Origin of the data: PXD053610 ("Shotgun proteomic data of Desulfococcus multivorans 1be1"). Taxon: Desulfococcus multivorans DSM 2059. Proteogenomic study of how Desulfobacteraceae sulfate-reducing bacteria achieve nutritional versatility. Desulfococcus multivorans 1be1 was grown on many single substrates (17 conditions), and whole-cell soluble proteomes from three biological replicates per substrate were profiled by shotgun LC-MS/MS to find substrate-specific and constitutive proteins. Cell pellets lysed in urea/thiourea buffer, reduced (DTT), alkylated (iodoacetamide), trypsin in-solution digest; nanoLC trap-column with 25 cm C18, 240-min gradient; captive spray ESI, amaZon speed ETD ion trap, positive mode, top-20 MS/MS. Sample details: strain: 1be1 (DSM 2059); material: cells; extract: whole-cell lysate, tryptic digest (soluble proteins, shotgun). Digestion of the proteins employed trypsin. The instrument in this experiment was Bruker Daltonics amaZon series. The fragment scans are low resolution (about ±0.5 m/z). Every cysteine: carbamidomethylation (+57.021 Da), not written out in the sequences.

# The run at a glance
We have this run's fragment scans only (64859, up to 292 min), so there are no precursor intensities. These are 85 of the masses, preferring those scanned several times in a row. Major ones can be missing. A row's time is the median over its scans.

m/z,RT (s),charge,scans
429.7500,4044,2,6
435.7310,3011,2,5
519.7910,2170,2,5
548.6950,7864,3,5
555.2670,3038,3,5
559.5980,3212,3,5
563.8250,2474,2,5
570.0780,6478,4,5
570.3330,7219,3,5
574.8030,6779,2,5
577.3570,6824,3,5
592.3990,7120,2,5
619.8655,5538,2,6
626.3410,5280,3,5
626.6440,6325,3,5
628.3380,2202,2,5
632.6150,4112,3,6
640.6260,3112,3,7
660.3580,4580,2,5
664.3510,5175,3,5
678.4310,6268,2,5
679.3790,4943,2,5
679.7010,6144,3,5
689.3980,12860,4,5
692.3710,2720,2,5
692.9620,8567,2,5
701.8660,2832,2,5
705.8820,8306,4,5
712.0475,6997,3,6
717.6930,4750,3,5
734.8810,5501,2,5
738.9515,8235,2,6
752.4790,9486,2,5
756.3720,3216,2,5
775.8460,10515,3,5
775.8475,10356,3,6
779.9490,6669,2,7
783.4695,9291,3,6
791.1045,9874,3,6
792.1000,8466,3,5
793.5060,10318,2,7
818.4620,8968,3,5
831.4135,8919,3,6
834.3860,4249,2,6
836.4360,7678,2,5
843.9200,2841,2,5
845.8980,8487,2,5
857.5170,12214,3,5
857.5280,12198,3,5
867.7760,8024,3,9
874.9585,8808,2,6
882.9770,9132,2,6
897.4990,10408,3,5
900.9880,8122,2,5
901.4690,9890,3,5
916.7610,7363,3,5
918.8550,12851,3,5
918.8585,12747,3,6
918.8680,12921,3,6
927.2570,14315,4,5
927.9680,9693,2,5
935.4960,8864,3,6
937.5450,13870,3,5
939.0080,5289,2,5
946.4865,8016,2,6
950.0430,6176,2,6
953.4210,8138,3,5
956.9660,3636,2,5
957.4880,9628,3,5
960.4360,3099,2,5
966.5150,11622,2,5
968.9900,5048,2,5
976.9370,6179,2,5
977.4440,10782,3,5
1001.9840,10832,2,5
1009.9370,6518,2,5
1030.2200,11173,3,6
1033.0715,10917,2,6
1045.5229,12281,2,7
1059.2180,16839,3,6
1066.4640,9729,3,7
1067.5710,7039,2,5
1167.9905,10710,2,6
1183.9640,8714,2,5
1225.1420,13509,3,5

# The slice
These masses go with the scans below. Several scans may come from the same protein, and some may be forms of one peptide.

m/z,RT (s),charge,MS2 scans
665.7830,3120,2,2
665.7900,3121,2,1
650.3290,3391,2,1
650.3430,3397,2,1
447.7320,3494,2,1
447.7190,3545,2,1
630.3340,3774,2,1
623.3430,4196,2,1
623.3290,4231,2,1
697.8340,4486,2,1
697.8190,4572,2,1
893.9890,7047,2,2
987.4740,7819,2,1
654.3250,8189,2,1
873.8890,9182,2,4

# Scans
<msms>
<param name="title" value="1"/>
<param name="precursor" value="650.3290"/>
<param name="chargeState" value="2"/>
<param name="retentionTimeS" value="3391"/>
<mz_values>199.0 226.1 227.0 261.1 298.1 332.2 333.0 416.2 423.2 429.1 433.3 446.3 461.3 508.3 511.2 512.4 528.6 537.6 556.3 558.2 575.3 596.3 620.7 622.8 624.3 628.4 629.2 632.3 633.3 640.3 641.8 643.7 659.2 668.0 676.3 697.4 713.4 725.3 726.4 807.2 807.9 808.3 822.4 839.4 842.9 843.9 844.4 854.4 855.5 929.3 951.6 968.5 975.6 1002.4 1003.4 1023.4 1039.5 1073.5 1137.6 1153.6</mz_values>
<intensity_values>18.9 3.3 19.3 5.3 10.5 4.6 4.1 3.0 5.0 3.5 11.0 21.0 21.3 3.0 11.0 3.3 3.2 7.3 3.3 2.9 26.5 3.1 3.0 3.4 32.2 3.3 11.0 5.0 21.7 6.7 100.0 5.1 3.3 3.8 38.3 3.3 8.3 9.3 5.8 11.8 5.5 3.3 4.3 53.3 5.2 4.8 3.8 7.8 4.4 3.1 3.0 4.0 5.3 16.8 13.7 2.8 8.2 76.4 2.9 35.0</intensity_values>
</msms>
Peptide call: LIAYYTENANK [0.99]
Assignments: 227.0 -> b2; 261.1 -> y2; 298.1 -> b3; 332.2 -> y3; 433.3 -> a4; 446.3 -> y4; 461.3 -> b4; 558.2 -> y5-NH3; 575.3 -> y5; 624.3 -> b5; 641.8 -> precursor-H2O^2; 659.2 -> y6-NH3; 676.3 -> y6; 697.4 -> a6; 725.3 -> b6; 822.4 -> y7-NH3; 839.4 -> y7; 854.4 -> b7; 855.5 -> b7+i; 951.6 -> b8-NH3; 968.5 -> b8; 1002.4 -> y8; 1003.4 -> y8+i; 1039.5 -> b9; 1073.5 -> y9; 1153.6 -> b10

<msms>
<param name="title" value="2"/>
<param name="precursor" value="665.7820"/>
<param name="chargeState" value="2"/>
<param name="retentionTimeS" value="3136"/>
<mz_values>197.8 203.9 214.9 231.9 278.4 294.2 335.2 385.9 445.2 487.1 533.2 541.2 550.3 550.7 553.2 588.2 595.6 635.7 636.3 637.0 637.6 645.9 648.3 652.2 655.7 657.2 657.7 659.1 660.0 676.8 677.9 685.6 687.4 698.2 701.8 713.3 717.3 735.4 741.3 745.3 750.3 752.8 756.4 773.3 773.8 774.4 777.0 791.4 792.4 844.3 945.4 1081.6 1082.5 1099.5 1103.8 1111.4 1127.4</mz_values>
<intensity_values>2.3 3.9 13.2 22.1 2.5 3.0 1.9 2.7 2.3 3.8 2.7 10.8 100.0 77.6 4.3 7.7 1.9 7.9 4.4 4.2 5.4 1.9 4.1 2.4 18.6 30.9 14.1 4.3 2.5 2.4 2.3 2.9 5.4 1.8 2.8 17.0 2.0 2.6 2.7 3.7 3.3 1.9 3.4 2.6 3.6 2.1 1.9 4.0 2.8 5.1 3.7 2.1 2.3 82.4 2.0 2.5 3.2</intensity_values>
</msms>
Peptide call: ACPGTTFCTMGK [0.99]
Assignments: 214.9 -> b2-NH3; 231.9 -> b2; 335.2 -> y3; 385.9 -> b4; 487.1 -> b5; 541.2 -> y10-H2O^2; 550.3 -> y10^2; 588.2 -> b6; 657.2 -> precursor-H2O^2; 657.7 -> precursor-NH3^2; 717.3 -> b7-H2O; 735.4 -> b7; 844.3 -> y7; 945.4 -> y8; 1099.5 -> y10; 1127.4 -> b10

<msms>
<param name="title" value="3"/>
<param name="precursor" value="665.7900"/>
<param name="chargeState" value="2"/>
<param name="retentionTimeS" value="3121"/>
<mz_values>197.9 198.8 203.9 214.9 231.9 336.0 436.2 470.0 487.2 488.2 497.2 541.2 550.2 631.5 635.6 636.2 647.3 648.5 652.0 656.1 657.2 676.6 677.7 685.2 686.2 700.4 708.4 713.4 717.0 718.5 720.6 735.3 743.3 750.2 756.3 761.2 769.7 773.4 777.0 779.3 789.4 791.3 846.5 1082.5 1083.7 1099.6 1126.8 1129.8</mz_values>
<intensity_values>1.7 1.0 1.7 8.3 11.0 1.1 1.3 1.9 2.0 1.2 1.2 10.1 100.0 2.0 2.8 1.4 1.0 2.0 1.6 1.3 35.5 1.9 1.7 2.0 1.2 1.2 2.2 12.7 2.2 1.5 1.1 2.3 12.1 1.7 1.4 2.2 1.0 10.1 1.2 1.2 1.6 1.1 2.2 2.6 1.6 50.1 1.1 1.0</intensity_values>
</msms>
Same precursor as scan 2 and at about the same time. Shared peaks include scan 2's b2, b7, y10 and y10^2.
Peptide call: ACPGTTFCTMGK [0.99]
Assignments: 231.9 -> b2; 541.2 -> y10-H2O^2; 550.2 -> y10^2; 657.2 -> precursor-H2O^2; 717.0 -> b7-H2O; 735.3 -> b7; 743.3 -> y6; 1082.5 -> y10-NH3; 1083.7 -> y10-NH3+i; 1099.6 -> y10

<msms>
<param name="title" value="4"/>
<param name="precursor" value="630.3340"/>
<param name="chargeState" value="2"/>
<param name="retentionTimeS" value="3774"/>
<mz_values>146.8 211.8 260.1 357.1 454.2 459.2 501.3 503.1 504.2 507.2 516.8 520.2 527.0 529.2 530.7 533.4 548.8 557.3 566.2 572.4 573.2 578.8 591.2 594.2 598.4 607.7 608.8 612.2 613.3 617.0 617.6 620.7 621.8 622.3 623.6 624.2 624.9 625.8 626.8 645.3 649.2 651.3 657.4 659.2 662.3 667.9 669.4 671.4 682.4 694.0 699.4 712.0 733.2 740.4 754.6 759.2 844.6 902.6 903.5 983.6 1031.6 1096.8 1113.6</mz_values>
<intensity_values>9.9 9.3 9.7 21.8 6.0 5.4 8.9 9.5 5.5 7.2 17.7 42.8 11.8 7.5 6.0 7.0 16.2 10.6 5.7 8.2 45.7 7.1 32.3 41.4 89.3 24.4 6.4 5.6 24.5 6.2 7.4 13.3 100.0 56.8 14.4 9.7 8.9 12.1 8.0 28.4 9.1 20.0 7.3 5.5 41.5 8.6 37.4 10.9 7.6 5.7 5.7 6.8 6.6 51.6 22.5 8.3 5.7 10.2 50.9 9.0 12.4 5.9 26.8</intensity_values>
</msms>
Peptide call: NNQYAAPQIIK [0.99]
Assignments: 260.1 -> y2; 357.1 -> b3; 501.3 -> y4; 503.1 -> b4-NH3; 516.8 -> y9^2; 520.2 -> b4; 573.2 -> b5-H2O or y10^2; 591.2 -> b5; 598.4 -> y5; 621.8 -> precursor-H2O^2; 622.3 -> precursor-NH3^2; 645.3 -> b6-NH3; 662.3 -> b6; 669.4 -> y6; 740.4 -> y7; 759.2 -> b7; 903.5 -> y8; 1031.6 -> y9; 1113.6 -> b10

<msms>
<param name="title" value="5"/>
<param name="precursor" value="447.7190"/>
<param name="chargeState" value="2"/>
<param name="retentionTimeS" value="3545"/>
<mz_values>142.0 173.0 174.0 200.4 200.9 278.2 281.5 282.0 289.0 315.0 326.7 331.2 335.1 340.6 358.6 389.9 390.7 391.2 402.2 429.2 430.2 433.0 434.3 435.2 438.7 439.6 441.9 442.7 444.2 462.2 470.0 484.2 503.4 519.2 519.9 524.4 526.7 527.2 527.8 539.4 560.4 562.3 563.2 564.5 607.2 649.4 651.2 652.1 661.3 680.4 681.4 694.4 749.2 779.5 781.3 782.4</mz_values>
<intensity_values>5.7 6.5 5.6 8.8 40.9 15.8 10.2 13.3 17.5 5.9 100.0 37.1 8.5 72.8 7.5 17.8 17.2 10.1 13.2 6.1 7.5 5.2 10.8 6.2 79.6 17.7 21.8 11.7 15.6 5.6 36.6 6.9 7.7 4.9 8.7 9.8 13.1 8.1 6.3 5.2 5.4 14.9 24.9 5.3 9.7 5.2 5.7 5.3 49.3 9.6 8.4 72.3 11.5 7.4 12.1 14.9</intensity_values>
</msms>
Peptide call: LSMEVGMK [0.99]
Assignments: 278.2 -> y2; 335.1 -> y3; 391.2 -> y7^2; 434.3 -> y4; 438.7 -> precursor-H2O^2; 560.4 -> b5; 563.2 -> y5; 694.4 -> y6; 781.3 -> y7

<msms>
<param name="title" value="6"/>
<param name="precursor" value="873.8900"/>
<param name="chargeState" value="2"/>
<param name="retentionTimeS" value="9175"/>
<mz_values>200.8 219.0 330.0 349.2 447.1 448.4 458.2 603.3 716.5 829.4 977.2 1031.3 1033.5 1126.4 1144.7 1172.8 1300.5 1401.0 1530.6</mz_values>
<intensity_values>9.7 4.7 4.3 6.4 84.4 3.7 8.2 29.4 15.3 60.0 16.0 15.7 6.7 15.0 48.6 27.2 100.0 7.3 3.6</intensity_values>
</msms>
Peptide call: AGDTVEEDDVLGVVEEA [0.90]
Assignments: 219.0 -> y2; 330.0 -> y3-H2O; 447.1 -> y4; 603.3 -> y6; 716.5 -> y7; 1031.3 -> b10; 1126.4 -> b11-H2O; 1144.7 -> b11; 1300.5 -> b13

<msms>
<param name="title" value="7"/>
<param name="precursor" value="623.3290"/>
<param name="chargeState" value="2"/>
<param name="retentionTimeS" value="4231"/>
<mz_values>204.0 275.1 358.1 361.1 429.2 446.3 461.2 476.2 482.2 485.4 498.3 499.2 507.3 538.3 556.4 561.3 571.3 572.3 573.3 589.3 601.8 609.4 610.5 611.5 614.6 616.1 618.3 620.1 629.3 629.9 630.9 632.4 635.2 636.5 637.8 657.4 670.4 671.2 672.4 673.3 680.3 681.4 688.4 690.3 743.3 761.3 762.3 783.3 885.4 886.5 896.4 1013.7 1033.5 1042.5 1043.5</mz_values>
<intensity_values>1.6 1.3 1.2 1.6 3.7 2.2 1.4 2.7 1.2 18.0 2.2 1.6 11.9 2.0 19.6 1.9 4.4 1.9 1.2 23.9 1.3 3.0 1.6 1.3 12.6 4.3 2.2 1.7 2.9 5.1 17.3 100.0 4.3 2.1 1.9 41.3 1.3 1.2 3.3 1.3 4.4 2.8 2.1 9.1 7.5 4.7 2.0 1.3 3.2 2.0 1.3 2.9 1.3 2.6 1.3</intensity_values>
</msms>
Peptide call: MTQDITAPLAGK [0.99]
Assignments: 476.2 -> b4; 485.4 -> y5; 498.3 -> y10-H2O^2; 507.3 -> y10^2; 538.3 -> y6-H2O; 556.4 -> y6; 571.3 -> b5-H2O; 589.3 -> b5; 614.6 -> precursor-H2O^2; 657.4 -> y7; 672.4 -> b6-H2O; 690.3 -> b6; 743.3 -> b7-H2O; 761.3 -> b7; 762.3 -> b7+i; 885.4 -> y9; 886.5 -> y9+i; 1013.7 -> y10; 1042.5 -> b10; 1043.5 -> b10+i

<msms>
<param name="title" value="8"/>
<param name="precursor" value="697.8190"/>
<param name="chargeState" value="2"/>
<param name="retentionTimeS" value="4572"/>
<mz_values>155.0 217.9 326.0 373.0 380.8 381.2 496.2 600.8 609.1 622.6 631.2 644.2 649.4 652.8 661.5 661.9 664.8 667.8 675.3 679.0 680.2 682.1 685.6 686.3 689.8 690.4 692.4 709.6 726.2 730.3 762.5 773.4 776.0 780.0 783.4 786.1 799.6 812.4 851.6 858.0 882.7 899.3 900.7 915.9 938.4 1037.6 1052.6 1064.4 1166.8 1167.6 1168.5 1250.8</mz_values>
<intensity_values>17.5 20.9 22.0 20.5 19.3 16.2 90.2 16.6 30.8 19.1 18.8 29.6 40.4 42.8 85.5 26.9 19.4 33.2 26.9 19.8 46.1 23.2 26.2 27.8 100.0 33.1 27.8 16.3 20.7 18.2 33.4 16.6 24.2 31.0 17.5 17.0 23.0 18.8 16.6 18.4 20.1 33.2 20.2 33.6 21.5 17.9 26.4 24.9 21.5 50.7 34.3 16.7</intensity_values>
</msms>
Peptide call: NLDDEQALDYAK [0.99]
Assignments: 217.9 -> y2; 326.0 -> b3-NH3; 381.2 -> y3; 496.2 -> y4; 609.1 -> y5; 680.2 -> y6; 689.8 -> precursor-NH3^2; 786.1 -> b7; 899.3 -> b8; 1052.6 -> y9; 1167.6 -> y10; 1168.5 -> y10+i

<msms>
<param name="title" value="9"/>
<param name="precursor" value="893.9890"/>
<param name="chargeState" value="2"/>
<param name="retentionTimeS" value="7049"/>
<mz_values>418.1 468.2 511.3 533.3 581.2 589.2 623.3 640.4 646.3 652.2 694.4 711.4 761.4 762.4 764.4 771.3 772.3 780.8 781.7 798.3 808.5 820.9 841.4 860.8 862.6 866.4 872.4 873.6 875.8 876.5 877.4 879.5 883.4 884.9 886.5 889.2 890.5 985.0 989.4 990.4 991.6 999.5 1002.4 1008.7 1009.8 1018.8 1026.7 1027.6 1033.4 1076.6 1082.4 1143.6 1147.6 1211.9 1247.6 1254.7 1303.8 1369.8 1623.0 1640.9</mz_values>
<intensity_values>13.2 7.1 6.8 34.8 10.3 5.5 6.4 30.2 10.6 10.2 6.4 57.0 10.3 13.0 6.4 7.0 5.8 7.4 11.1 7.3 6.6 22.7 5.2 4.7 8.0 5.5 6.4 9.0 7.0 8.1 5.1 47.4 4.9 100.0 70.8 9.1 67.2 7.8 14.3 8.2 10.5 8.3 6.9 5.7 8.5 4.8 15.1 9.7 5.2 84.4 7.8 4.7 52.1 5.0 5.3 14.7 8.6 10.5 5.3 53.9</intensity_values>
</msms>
Peptide call: LLQEGVASVEDIDTAVK [0.99]
Assignments: 418.1 -> y4; 533.3 -> y5; 623.3 -> b6-NH3; 640.4 -> b6; 646.3 -> y6; 694.4 -> b7-NH3; 711.4 -> b7; 761.4 -> y7; 798.3 -> b8; 872.4 -> y8-H2O; 879.5 -> b9-H2O; 884.9 -> precursor-H2O^2; 890.5 -> y8; 989.4 -> y9; 990.4 -> y9+i; 1008.7 -> b10-H2O; 1026.7 -> b10; 1027.6 -> b10+i; 1076.6 -> y10; 1147.6 -> y11; 1254.7 -> b12; 1303.8 -> y13; 1369.8 -> b13; 1640.9 -> b16

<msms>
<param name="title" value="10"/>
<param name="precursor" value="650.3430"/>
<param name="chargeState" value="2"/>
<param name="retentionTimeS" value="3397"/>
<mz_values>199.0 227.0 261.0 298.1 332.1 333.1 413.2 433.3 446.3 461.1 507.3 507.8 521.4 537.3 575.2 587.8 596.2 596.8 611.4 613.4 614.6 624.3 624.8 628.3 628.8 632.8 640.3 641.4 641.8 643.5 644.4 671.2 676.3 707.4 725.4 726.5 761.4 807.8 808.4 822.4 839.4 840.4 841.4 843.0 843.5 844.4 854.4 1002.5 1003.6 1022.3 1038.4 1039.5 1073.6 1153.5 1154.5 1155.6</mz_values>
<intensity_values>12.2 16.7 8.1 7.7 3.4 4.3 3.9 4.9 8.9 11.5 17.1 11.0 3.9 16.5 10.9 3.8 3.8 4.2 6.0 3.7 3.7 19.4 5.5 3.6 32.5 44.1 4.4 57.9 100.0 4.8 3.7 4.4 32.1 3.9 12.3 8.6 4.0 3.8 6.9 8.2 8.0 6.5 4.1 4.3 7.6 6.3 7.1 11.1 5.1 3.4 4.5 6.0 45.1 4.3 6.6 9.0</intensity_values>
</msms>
The same precursor as scan 1 and at about the same time. Recurring here: that scan's y2, y3, y4, y5, y6, y7, y8 and y9.
Peptide call: LIAYYTENANK [0.99]
Assignments: 199.0 -> a2; 227.0 -> b2; 261.0 -> y2; 298.1 -> b3; 332.1 -> y3; 433.3 -> a4; 446.3 -> y4; 461.1 -> b4; 537.3 -> y9^2; 575.2 -> y5; 624.3 -> b5; 641.4 -> precursor-H2O^2; 676.3 -> y6; 707.4 -> b6-H2O; 725.4 -> b6; 822.4 -> y7-NH3; 839.4 -> y7; 854.4 -> b7; 1002.5 -> y8; 1003.6 -> y8+i; 1022.3 -> b9-NH3; 1039.5 -> b9; 1073.6 -> y9; 1153.5 -> b10

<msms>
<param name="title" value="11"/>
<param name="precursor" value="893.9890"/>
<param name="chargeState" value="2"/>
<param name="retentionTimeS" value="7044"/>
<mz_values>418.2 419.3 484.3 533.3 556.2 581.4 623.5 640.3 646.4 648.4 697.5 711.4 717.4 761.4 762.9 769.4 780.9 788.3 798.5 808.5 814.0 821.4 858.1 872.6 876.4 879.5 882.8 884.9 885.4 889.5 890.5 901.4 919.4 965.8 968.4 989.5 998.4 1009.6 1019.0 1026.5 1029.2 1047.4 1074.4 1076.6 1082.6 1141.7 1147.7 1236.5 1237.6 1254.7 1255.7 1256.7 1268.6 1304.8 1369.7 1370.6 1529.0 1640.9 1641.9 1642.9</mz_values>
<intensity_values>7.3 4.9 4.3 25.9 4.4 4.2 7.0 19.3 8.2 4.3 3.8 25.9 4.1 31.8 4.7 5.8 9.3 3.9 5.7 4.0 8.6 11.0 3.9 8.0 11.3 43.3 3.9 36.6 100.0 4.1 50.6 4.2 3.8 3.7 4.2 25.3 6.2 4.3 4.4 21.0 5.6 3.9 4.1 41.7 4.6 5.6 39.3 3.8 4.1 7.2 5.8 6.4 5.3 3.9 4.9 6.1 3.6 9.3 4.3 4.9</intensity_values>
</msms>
The same precursor as scan 9 and at about the same time. Shared peaks include scan 9's y4, y5, y6, y7, y8, y9, y10 and y11.
Peptide call: LLQEGVASVEDIDTAVK [0.99]
Assignments: 418.2 -> y4; 484.3 -> b4; 533.3 -> y5; 623.5 -> b6-NH3; 640.3 -> b6; 646.4 -> y6; 711.4 -> b7; 761.4 -> y7; 780.9 -> y15^2; 798.5 -> b8; 872.6 -> y8-H2O; 879.5 -> b9-H2O; 885.4 -> precursor-H2O^2; 890.5 -> y8; 989.5 -> y9; 1009.6 -> b10-NH3; 1026.5 -> b10; 1076.6 -> y10; 1141.7 -> b11; 1147.7 -> y11; 1237.6 -> b12-NH3; 1254.7 -> b12; 1255.7 -> b12+i; 1369.7 -> b13; 1640.9 -> b16; 1641.9 -> b16+i

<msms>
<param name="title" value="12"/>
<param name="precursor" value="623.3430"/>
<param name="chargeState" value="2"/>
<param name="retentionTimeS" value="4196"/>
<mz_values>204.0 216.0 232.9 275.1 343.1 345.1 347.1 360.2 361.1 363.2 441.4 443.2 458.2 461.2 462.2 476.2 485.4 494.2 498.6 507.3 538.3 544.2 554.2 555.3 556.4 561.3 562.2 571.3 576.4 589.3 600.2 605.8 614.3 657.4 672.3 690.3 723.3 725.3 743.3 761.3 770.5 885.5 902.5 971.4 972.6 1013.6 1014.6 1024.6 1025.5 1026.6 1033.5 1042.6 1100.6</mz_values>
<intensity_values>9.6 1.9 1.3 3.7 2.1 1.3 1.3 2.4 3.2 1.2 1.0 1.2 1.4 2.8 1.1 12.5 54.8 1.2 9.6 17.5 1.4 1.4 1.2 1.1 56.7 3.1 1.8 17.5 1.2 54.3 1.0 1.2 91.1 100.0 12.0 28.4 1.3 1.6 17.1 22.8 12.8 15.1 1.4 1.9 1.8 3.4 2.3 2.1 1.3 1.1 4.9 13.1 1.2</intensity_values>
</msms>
Same precursor as scan 7. The peaks in common include that scan's b7, b10, y5, y6, y7, y9, y10 and y10^2.
Peptide call: MTQDITAPLAGK [0.99]
Assignments: 204.0 -> y2; 275.1 -> y3; 343.1 -> b3-H2O; 361.1 -> b3; 476.2 -> b4; 485.4 -> y5; 498.6 -> y10-H2O^2; 507.3 -> y10^2; 556.4 -> y6; 561.3 -> a5; 571.3 -> b5-H2O; 589.3 -> b5; 614.3 -> precursor-H2O^2; 657.4 -> y7; 672.3 -> b6-H2O; 690.3 -> b6; 743.3 -> b7-H2O; 761.3 -> b7; 770.5 -> y8; 885.5 -> y9; 1013.6 -> y10; 1024.6 -> b10-H2O; 1042.6 -> b10

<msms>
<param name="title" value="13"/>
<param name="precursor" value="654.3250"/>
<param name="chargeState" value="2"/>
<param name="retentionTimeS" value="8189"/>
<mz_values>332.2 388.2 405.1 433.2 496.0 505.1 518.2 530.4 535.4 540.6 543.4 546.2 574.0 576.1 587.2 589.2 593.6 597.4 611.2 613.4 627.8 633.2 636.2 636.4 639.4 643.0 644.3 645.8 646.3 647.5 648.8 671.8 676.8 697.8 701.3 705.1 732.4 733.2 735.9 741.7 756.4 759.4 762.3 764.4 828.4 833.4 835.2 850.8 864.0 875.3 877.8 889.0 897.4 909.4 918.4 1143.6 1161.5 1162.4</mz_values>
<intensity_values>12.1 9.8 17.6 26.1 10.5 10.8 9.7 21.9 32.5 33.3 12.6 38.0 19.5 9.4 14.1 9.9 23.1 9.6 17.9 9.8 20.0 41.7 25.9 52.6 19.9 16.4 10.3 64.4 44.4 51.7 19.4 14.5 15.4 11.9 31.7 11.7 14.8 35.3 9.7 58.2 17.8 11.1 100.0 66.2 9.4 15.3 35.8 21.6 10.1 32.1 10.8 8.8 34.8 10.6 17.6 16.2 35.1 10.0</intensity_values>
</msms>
Peptide call: DFGLIGEADGWK [0.95]
Assignments: 433.2 -> b4; 518.2 -> a5; 546.2 -> b5; 576.1 -> y5; 645.8 -> precursor-H2O^2; 646.3 -> precursor-NH3^2; 732.4 -> b7; 762.3 -> y7; 875.3 -> y8; 918.4 -> b9; 1161.5 -> b11; 1162.4 -> b11+i

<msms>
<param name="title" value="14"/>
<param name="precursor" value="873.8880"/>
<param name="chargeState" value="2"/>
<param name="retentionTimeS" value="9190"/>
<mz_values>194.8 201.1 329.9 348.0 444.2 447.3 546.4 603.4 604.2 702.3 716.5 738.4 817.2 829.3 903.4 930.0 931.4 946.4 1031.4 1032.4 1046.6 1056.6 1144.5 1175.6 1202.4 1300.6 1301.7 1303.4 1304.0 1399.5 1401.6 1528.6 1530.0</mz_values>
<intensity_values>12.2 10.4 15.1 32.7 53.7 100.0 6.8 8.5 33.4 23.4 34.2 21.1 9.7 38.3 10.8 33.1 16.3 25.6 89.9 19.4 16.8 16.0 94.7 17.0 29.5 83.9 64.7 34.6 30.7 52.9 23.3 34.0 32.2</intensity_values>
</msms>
Same precursor as scan 6 and at about the same time. The peaks in common include that scan's b10, b11, b13, y4, y6 and y7.
Peptide call: AGDTVEEDDVLGVVEEA [0.99]
Assignments: 201.1 -> y2-H2O; 348.0 -> y3; 444.2 -> b5; 447.3 -> y4; 546.4 -> y5; 603.4 -> y6; 702.3 -> b7; 716.5 -> y7; 817.2 -> b8; 1031.4 -> b10; 1032.4 -> b10+i; 1144.5 -> b11; 1300.6 -> b13; 1301.7 -> b13+i; 1303.4 -> y12; 1399.5 -> b14; 1528.6 -> b15

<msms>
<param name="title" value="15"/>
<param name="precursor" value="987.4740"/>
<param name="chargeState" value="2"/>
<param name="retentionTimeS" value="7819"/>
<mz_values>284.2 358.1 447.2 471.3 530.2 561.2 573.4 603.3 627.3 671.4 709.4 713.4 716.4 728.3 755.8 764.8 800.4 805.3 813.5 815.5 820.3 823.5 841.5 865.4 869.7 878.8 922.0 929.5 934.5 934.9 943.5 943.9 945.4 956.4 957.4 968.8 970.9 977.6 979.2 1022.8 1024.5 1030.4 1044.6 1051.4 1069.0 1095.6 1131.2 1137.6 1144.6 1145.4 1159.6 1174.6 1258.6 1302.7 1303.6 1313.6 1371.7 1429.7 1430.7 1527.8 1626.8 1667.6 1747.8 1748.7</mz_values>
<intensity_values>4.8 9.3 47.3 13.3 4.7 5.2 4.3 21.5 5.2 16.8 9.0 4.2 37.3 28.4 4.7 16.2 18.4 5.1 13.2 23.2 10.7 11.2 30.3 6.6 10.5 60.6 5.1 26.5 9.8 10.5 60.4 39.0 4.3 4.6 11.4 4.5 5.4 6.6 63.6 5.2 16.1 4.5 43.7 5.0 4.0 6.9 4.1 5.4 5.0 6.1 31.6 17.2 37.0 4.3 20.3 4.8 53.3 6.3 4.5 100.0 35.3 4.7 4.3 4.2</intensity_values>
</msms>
Compared with scan 6, the neutral mass is about 227.17 Da heavier. Shared peaks include scan 6's y4, y6 and y7. Moved by the same mass: scan 6's b10 to 1258.6 (b12 here), b11 to 1371.7 (b13 here), b13 to 1527.8 (b15 here).
Peptide call: VKAGDTVEEDDVLGVVEEA [0.99]
Assignments: 447.2 -> y4; 471.3 -> b5; 603.3 -> y6; 671.4 -> b7; 716.4 -> y7; 800.4 -> b8; 815.5 -> y8; 869.7 -> b17-H2O^2; 929.5 -> b9; 1044.6 -> b10; 1159.6 -> b11; 1174.6 -> y11; 1258.6 -> b12; 1303.6 -> y12; 1371.7 -> b13; 1527.8 -> b15; 1626.8 -> b16

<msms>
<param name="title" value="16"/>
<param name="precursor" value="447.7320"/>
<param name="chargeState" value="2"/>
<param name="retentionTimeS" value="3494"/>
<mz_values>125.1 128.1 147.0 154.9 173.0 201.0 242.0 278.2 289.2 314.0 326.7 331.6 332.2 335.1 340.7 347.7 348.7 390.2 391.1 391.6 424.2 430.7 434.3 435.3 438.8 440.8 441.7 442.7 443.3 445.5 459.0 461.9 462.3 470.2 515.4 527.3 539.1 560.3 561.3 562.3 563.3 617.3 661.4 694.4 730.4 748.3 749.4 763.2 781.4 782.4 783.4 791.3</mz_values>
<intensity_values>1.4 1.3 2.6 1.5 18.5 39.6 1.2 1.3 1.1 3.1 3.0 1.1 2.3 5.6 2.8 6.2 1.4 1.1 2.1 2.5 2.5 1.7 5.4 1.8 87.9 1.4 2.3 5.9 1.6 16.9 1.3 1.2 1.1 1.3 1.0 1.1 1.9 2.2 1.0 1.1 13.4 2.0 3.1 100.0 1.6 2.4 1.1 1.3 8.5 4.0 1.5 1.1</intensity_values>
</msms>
The same precursor as scan 5. Recurring here: scan 5's b5, y3, y4, y5, y6, y7 and y7^2.
Peptide call: LSMEVGMK [0.99]
Assignments: 147.0 -> y1; 173.0 -> a2; 201.0 -> b2; 314.0 -> b3-H2O; 332.2 -> b3; 335.1 -> y3; 347.7 -> y6^2; 391.1 -> y7^2; 434.3 -> y4; 435.3 -> y4+i; 438.8 -> precursor-H2O^2; 560.3 -> b5; 561.3 -> b5+i; 563.3 -> y5; 694.4 -> y6; 748.3 -> b7; 749.4 -> b7+i; 781.4 -> y7; 782.4 -> y7+i

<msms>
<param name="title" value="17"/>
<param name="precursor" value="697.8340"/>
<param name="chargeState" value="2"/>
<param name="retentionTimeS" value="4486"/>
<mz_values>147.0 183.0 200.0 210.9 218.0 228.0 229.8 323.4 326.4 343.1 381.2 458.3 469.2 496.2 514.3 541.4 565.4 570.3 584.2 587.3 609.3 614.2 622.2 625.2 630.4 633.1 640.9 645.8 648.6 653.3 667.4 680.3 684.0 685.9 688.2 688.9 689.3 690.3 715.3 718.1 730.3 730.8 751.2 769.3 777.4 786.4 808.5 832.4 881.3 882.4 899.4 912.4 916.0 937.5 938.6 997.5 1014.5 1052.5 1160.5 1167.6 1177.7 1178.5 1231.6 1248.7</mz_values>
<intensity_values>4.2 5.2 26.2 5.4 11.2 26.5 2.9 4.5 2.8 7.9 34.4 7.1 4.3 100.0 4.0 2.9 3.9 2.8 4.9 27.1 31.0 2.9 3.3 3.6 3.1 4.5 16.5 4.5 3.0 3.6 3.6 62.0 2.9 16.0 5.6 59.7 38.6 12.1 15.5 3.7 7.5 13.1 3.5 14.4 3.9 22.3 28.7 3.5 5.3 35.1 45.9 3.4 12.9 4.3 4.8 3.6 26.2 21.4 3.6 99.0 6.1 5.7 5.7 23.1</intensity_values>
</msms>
Same precursor as scan 8. Shared peaks include that scan's b8, y2, y3, y4, y5, y6, y9 and y10.
Peptide call: NLDDEQALDYAK [0.99]
Assignments: 147.0 -> y1; 200.0 -> a2 or y2-H2O; 218.0 -> y2; 228.0 -> b2; 343.1 -> b3; 381.2 -> y3; 458.3 -> b4; 469.2 -> y8^2; 496.2 -> y4; 570.3 -> b5-NH3; 587.3 -> b5; 609.3 -> y5; 640.9 -> y11^2; 680.3 -> y6; 688.9 -> precursor-H2O^2; 715.3 -> b6; 769.3 -> b7-NH3; 786.4 -> b7; 808.5 -> y7; 881.3 -> b8-H2O; 882.4 -> b8-NH3; 899.4 -> b8; 937.5 -> y8; 997.5 -> b9-NH3; 1014.5 -> b9; 1052.5 -> y9; 1160.5 -> b10-NH3; 1167.6 -> y10; 1231.6 -> b11-NH3; 1248.7 -> b11

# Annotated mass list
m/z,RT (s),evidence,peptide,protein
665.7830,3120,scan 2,ACPGTTFCTMGK,Nitrite and sulfite reductase 4Fe-4S region (S7UJM6)
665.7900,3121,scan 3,ACPGTTFCTMGK,Nitrite and sulfite reductase 4Fe-4S region (S7UJM6)
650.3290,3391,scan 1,LIAYYTENANK,Nitrite and sulfite reductase 4Fe-4S region (S7UJM6)
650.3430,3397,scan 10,LIAYYTENANK,Nitrite and sulfite reductase 4Fe-4S region (S7UJM6)
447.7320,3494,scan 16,LSMEVGMK,Biotin/lipoyl attachment domain-containing protein (S7V8L3)
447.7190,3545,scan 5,LSMEVGMK,Biotin/lipoyl attachment domain-containing protein (S7V8L3)
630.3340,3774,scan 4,NNQYAAPQIIK,3-hydroxyacyl-CoA dehydrogenase NAD-binding protein (S7U694)
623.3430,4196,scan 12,MTQDITAPLAGK,Biotin/lipoyl attachment domain-containing protein (S7V8L3)
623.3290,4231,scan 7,MTQDITAPLAGK,Biotin/lipoyl attachment domain-containing protein (S7V8L3)
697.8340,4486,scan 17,NLDDEQALDYAK,Nitrite and sulfite reductase 4Fe-4S region (S7UJM6)
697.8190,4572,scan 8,NLDDEQALDYAK,Nitrite and sulfite reductase 4Fe-4S region (S7UJM6)
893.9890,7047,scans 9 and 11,LLQEGVASVEDIDTAVK,3-hydroxyacyl-CoA dehydrogenase NAD-binding protein (S7U694)
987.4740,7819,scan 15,VKAGDTVEEDDVLGVVEEA,Biotin/lipoyl attachment domain-containing protein (S7V8L3)
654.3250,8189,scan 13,DFGLIGEADGWK,Nitrite and sulfite reductase 4Fe-4S region (S7UJM6)
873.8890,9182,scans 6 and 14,AGDTVEEDDVLGVVEEA,Biotin/lipoyl attachment domain-containing protein (S7V8L3)

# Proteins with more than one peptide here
- Scans 1, 2, 3, 8, 10, 13 and 17: 4 peptides of Nitrite and sulfite reductase 4Fe-4S region (dsmv_3624, S7UJM6). These scans cover residues 91-102, 143-154, 174-185 and 187-197 of its 218 residues.
- Scans 4, 9 and 11: 2 peptides of 3-hydroxyacyl-CoA dehydrogenase NAD-binding protein (dsmv_3702, S7U694). These scans cover residues 204-220 and 254-264 of its 284 residues.
- Scans 5, 6, 7, 12, 14, 15 and 16: 4 peptides of Biotin/lipoyl attachment domain-containing protein (dsmv_1459, S7V8L3). These scans cover residues 1-12, 16-23 and 55-73 of its 73 residues.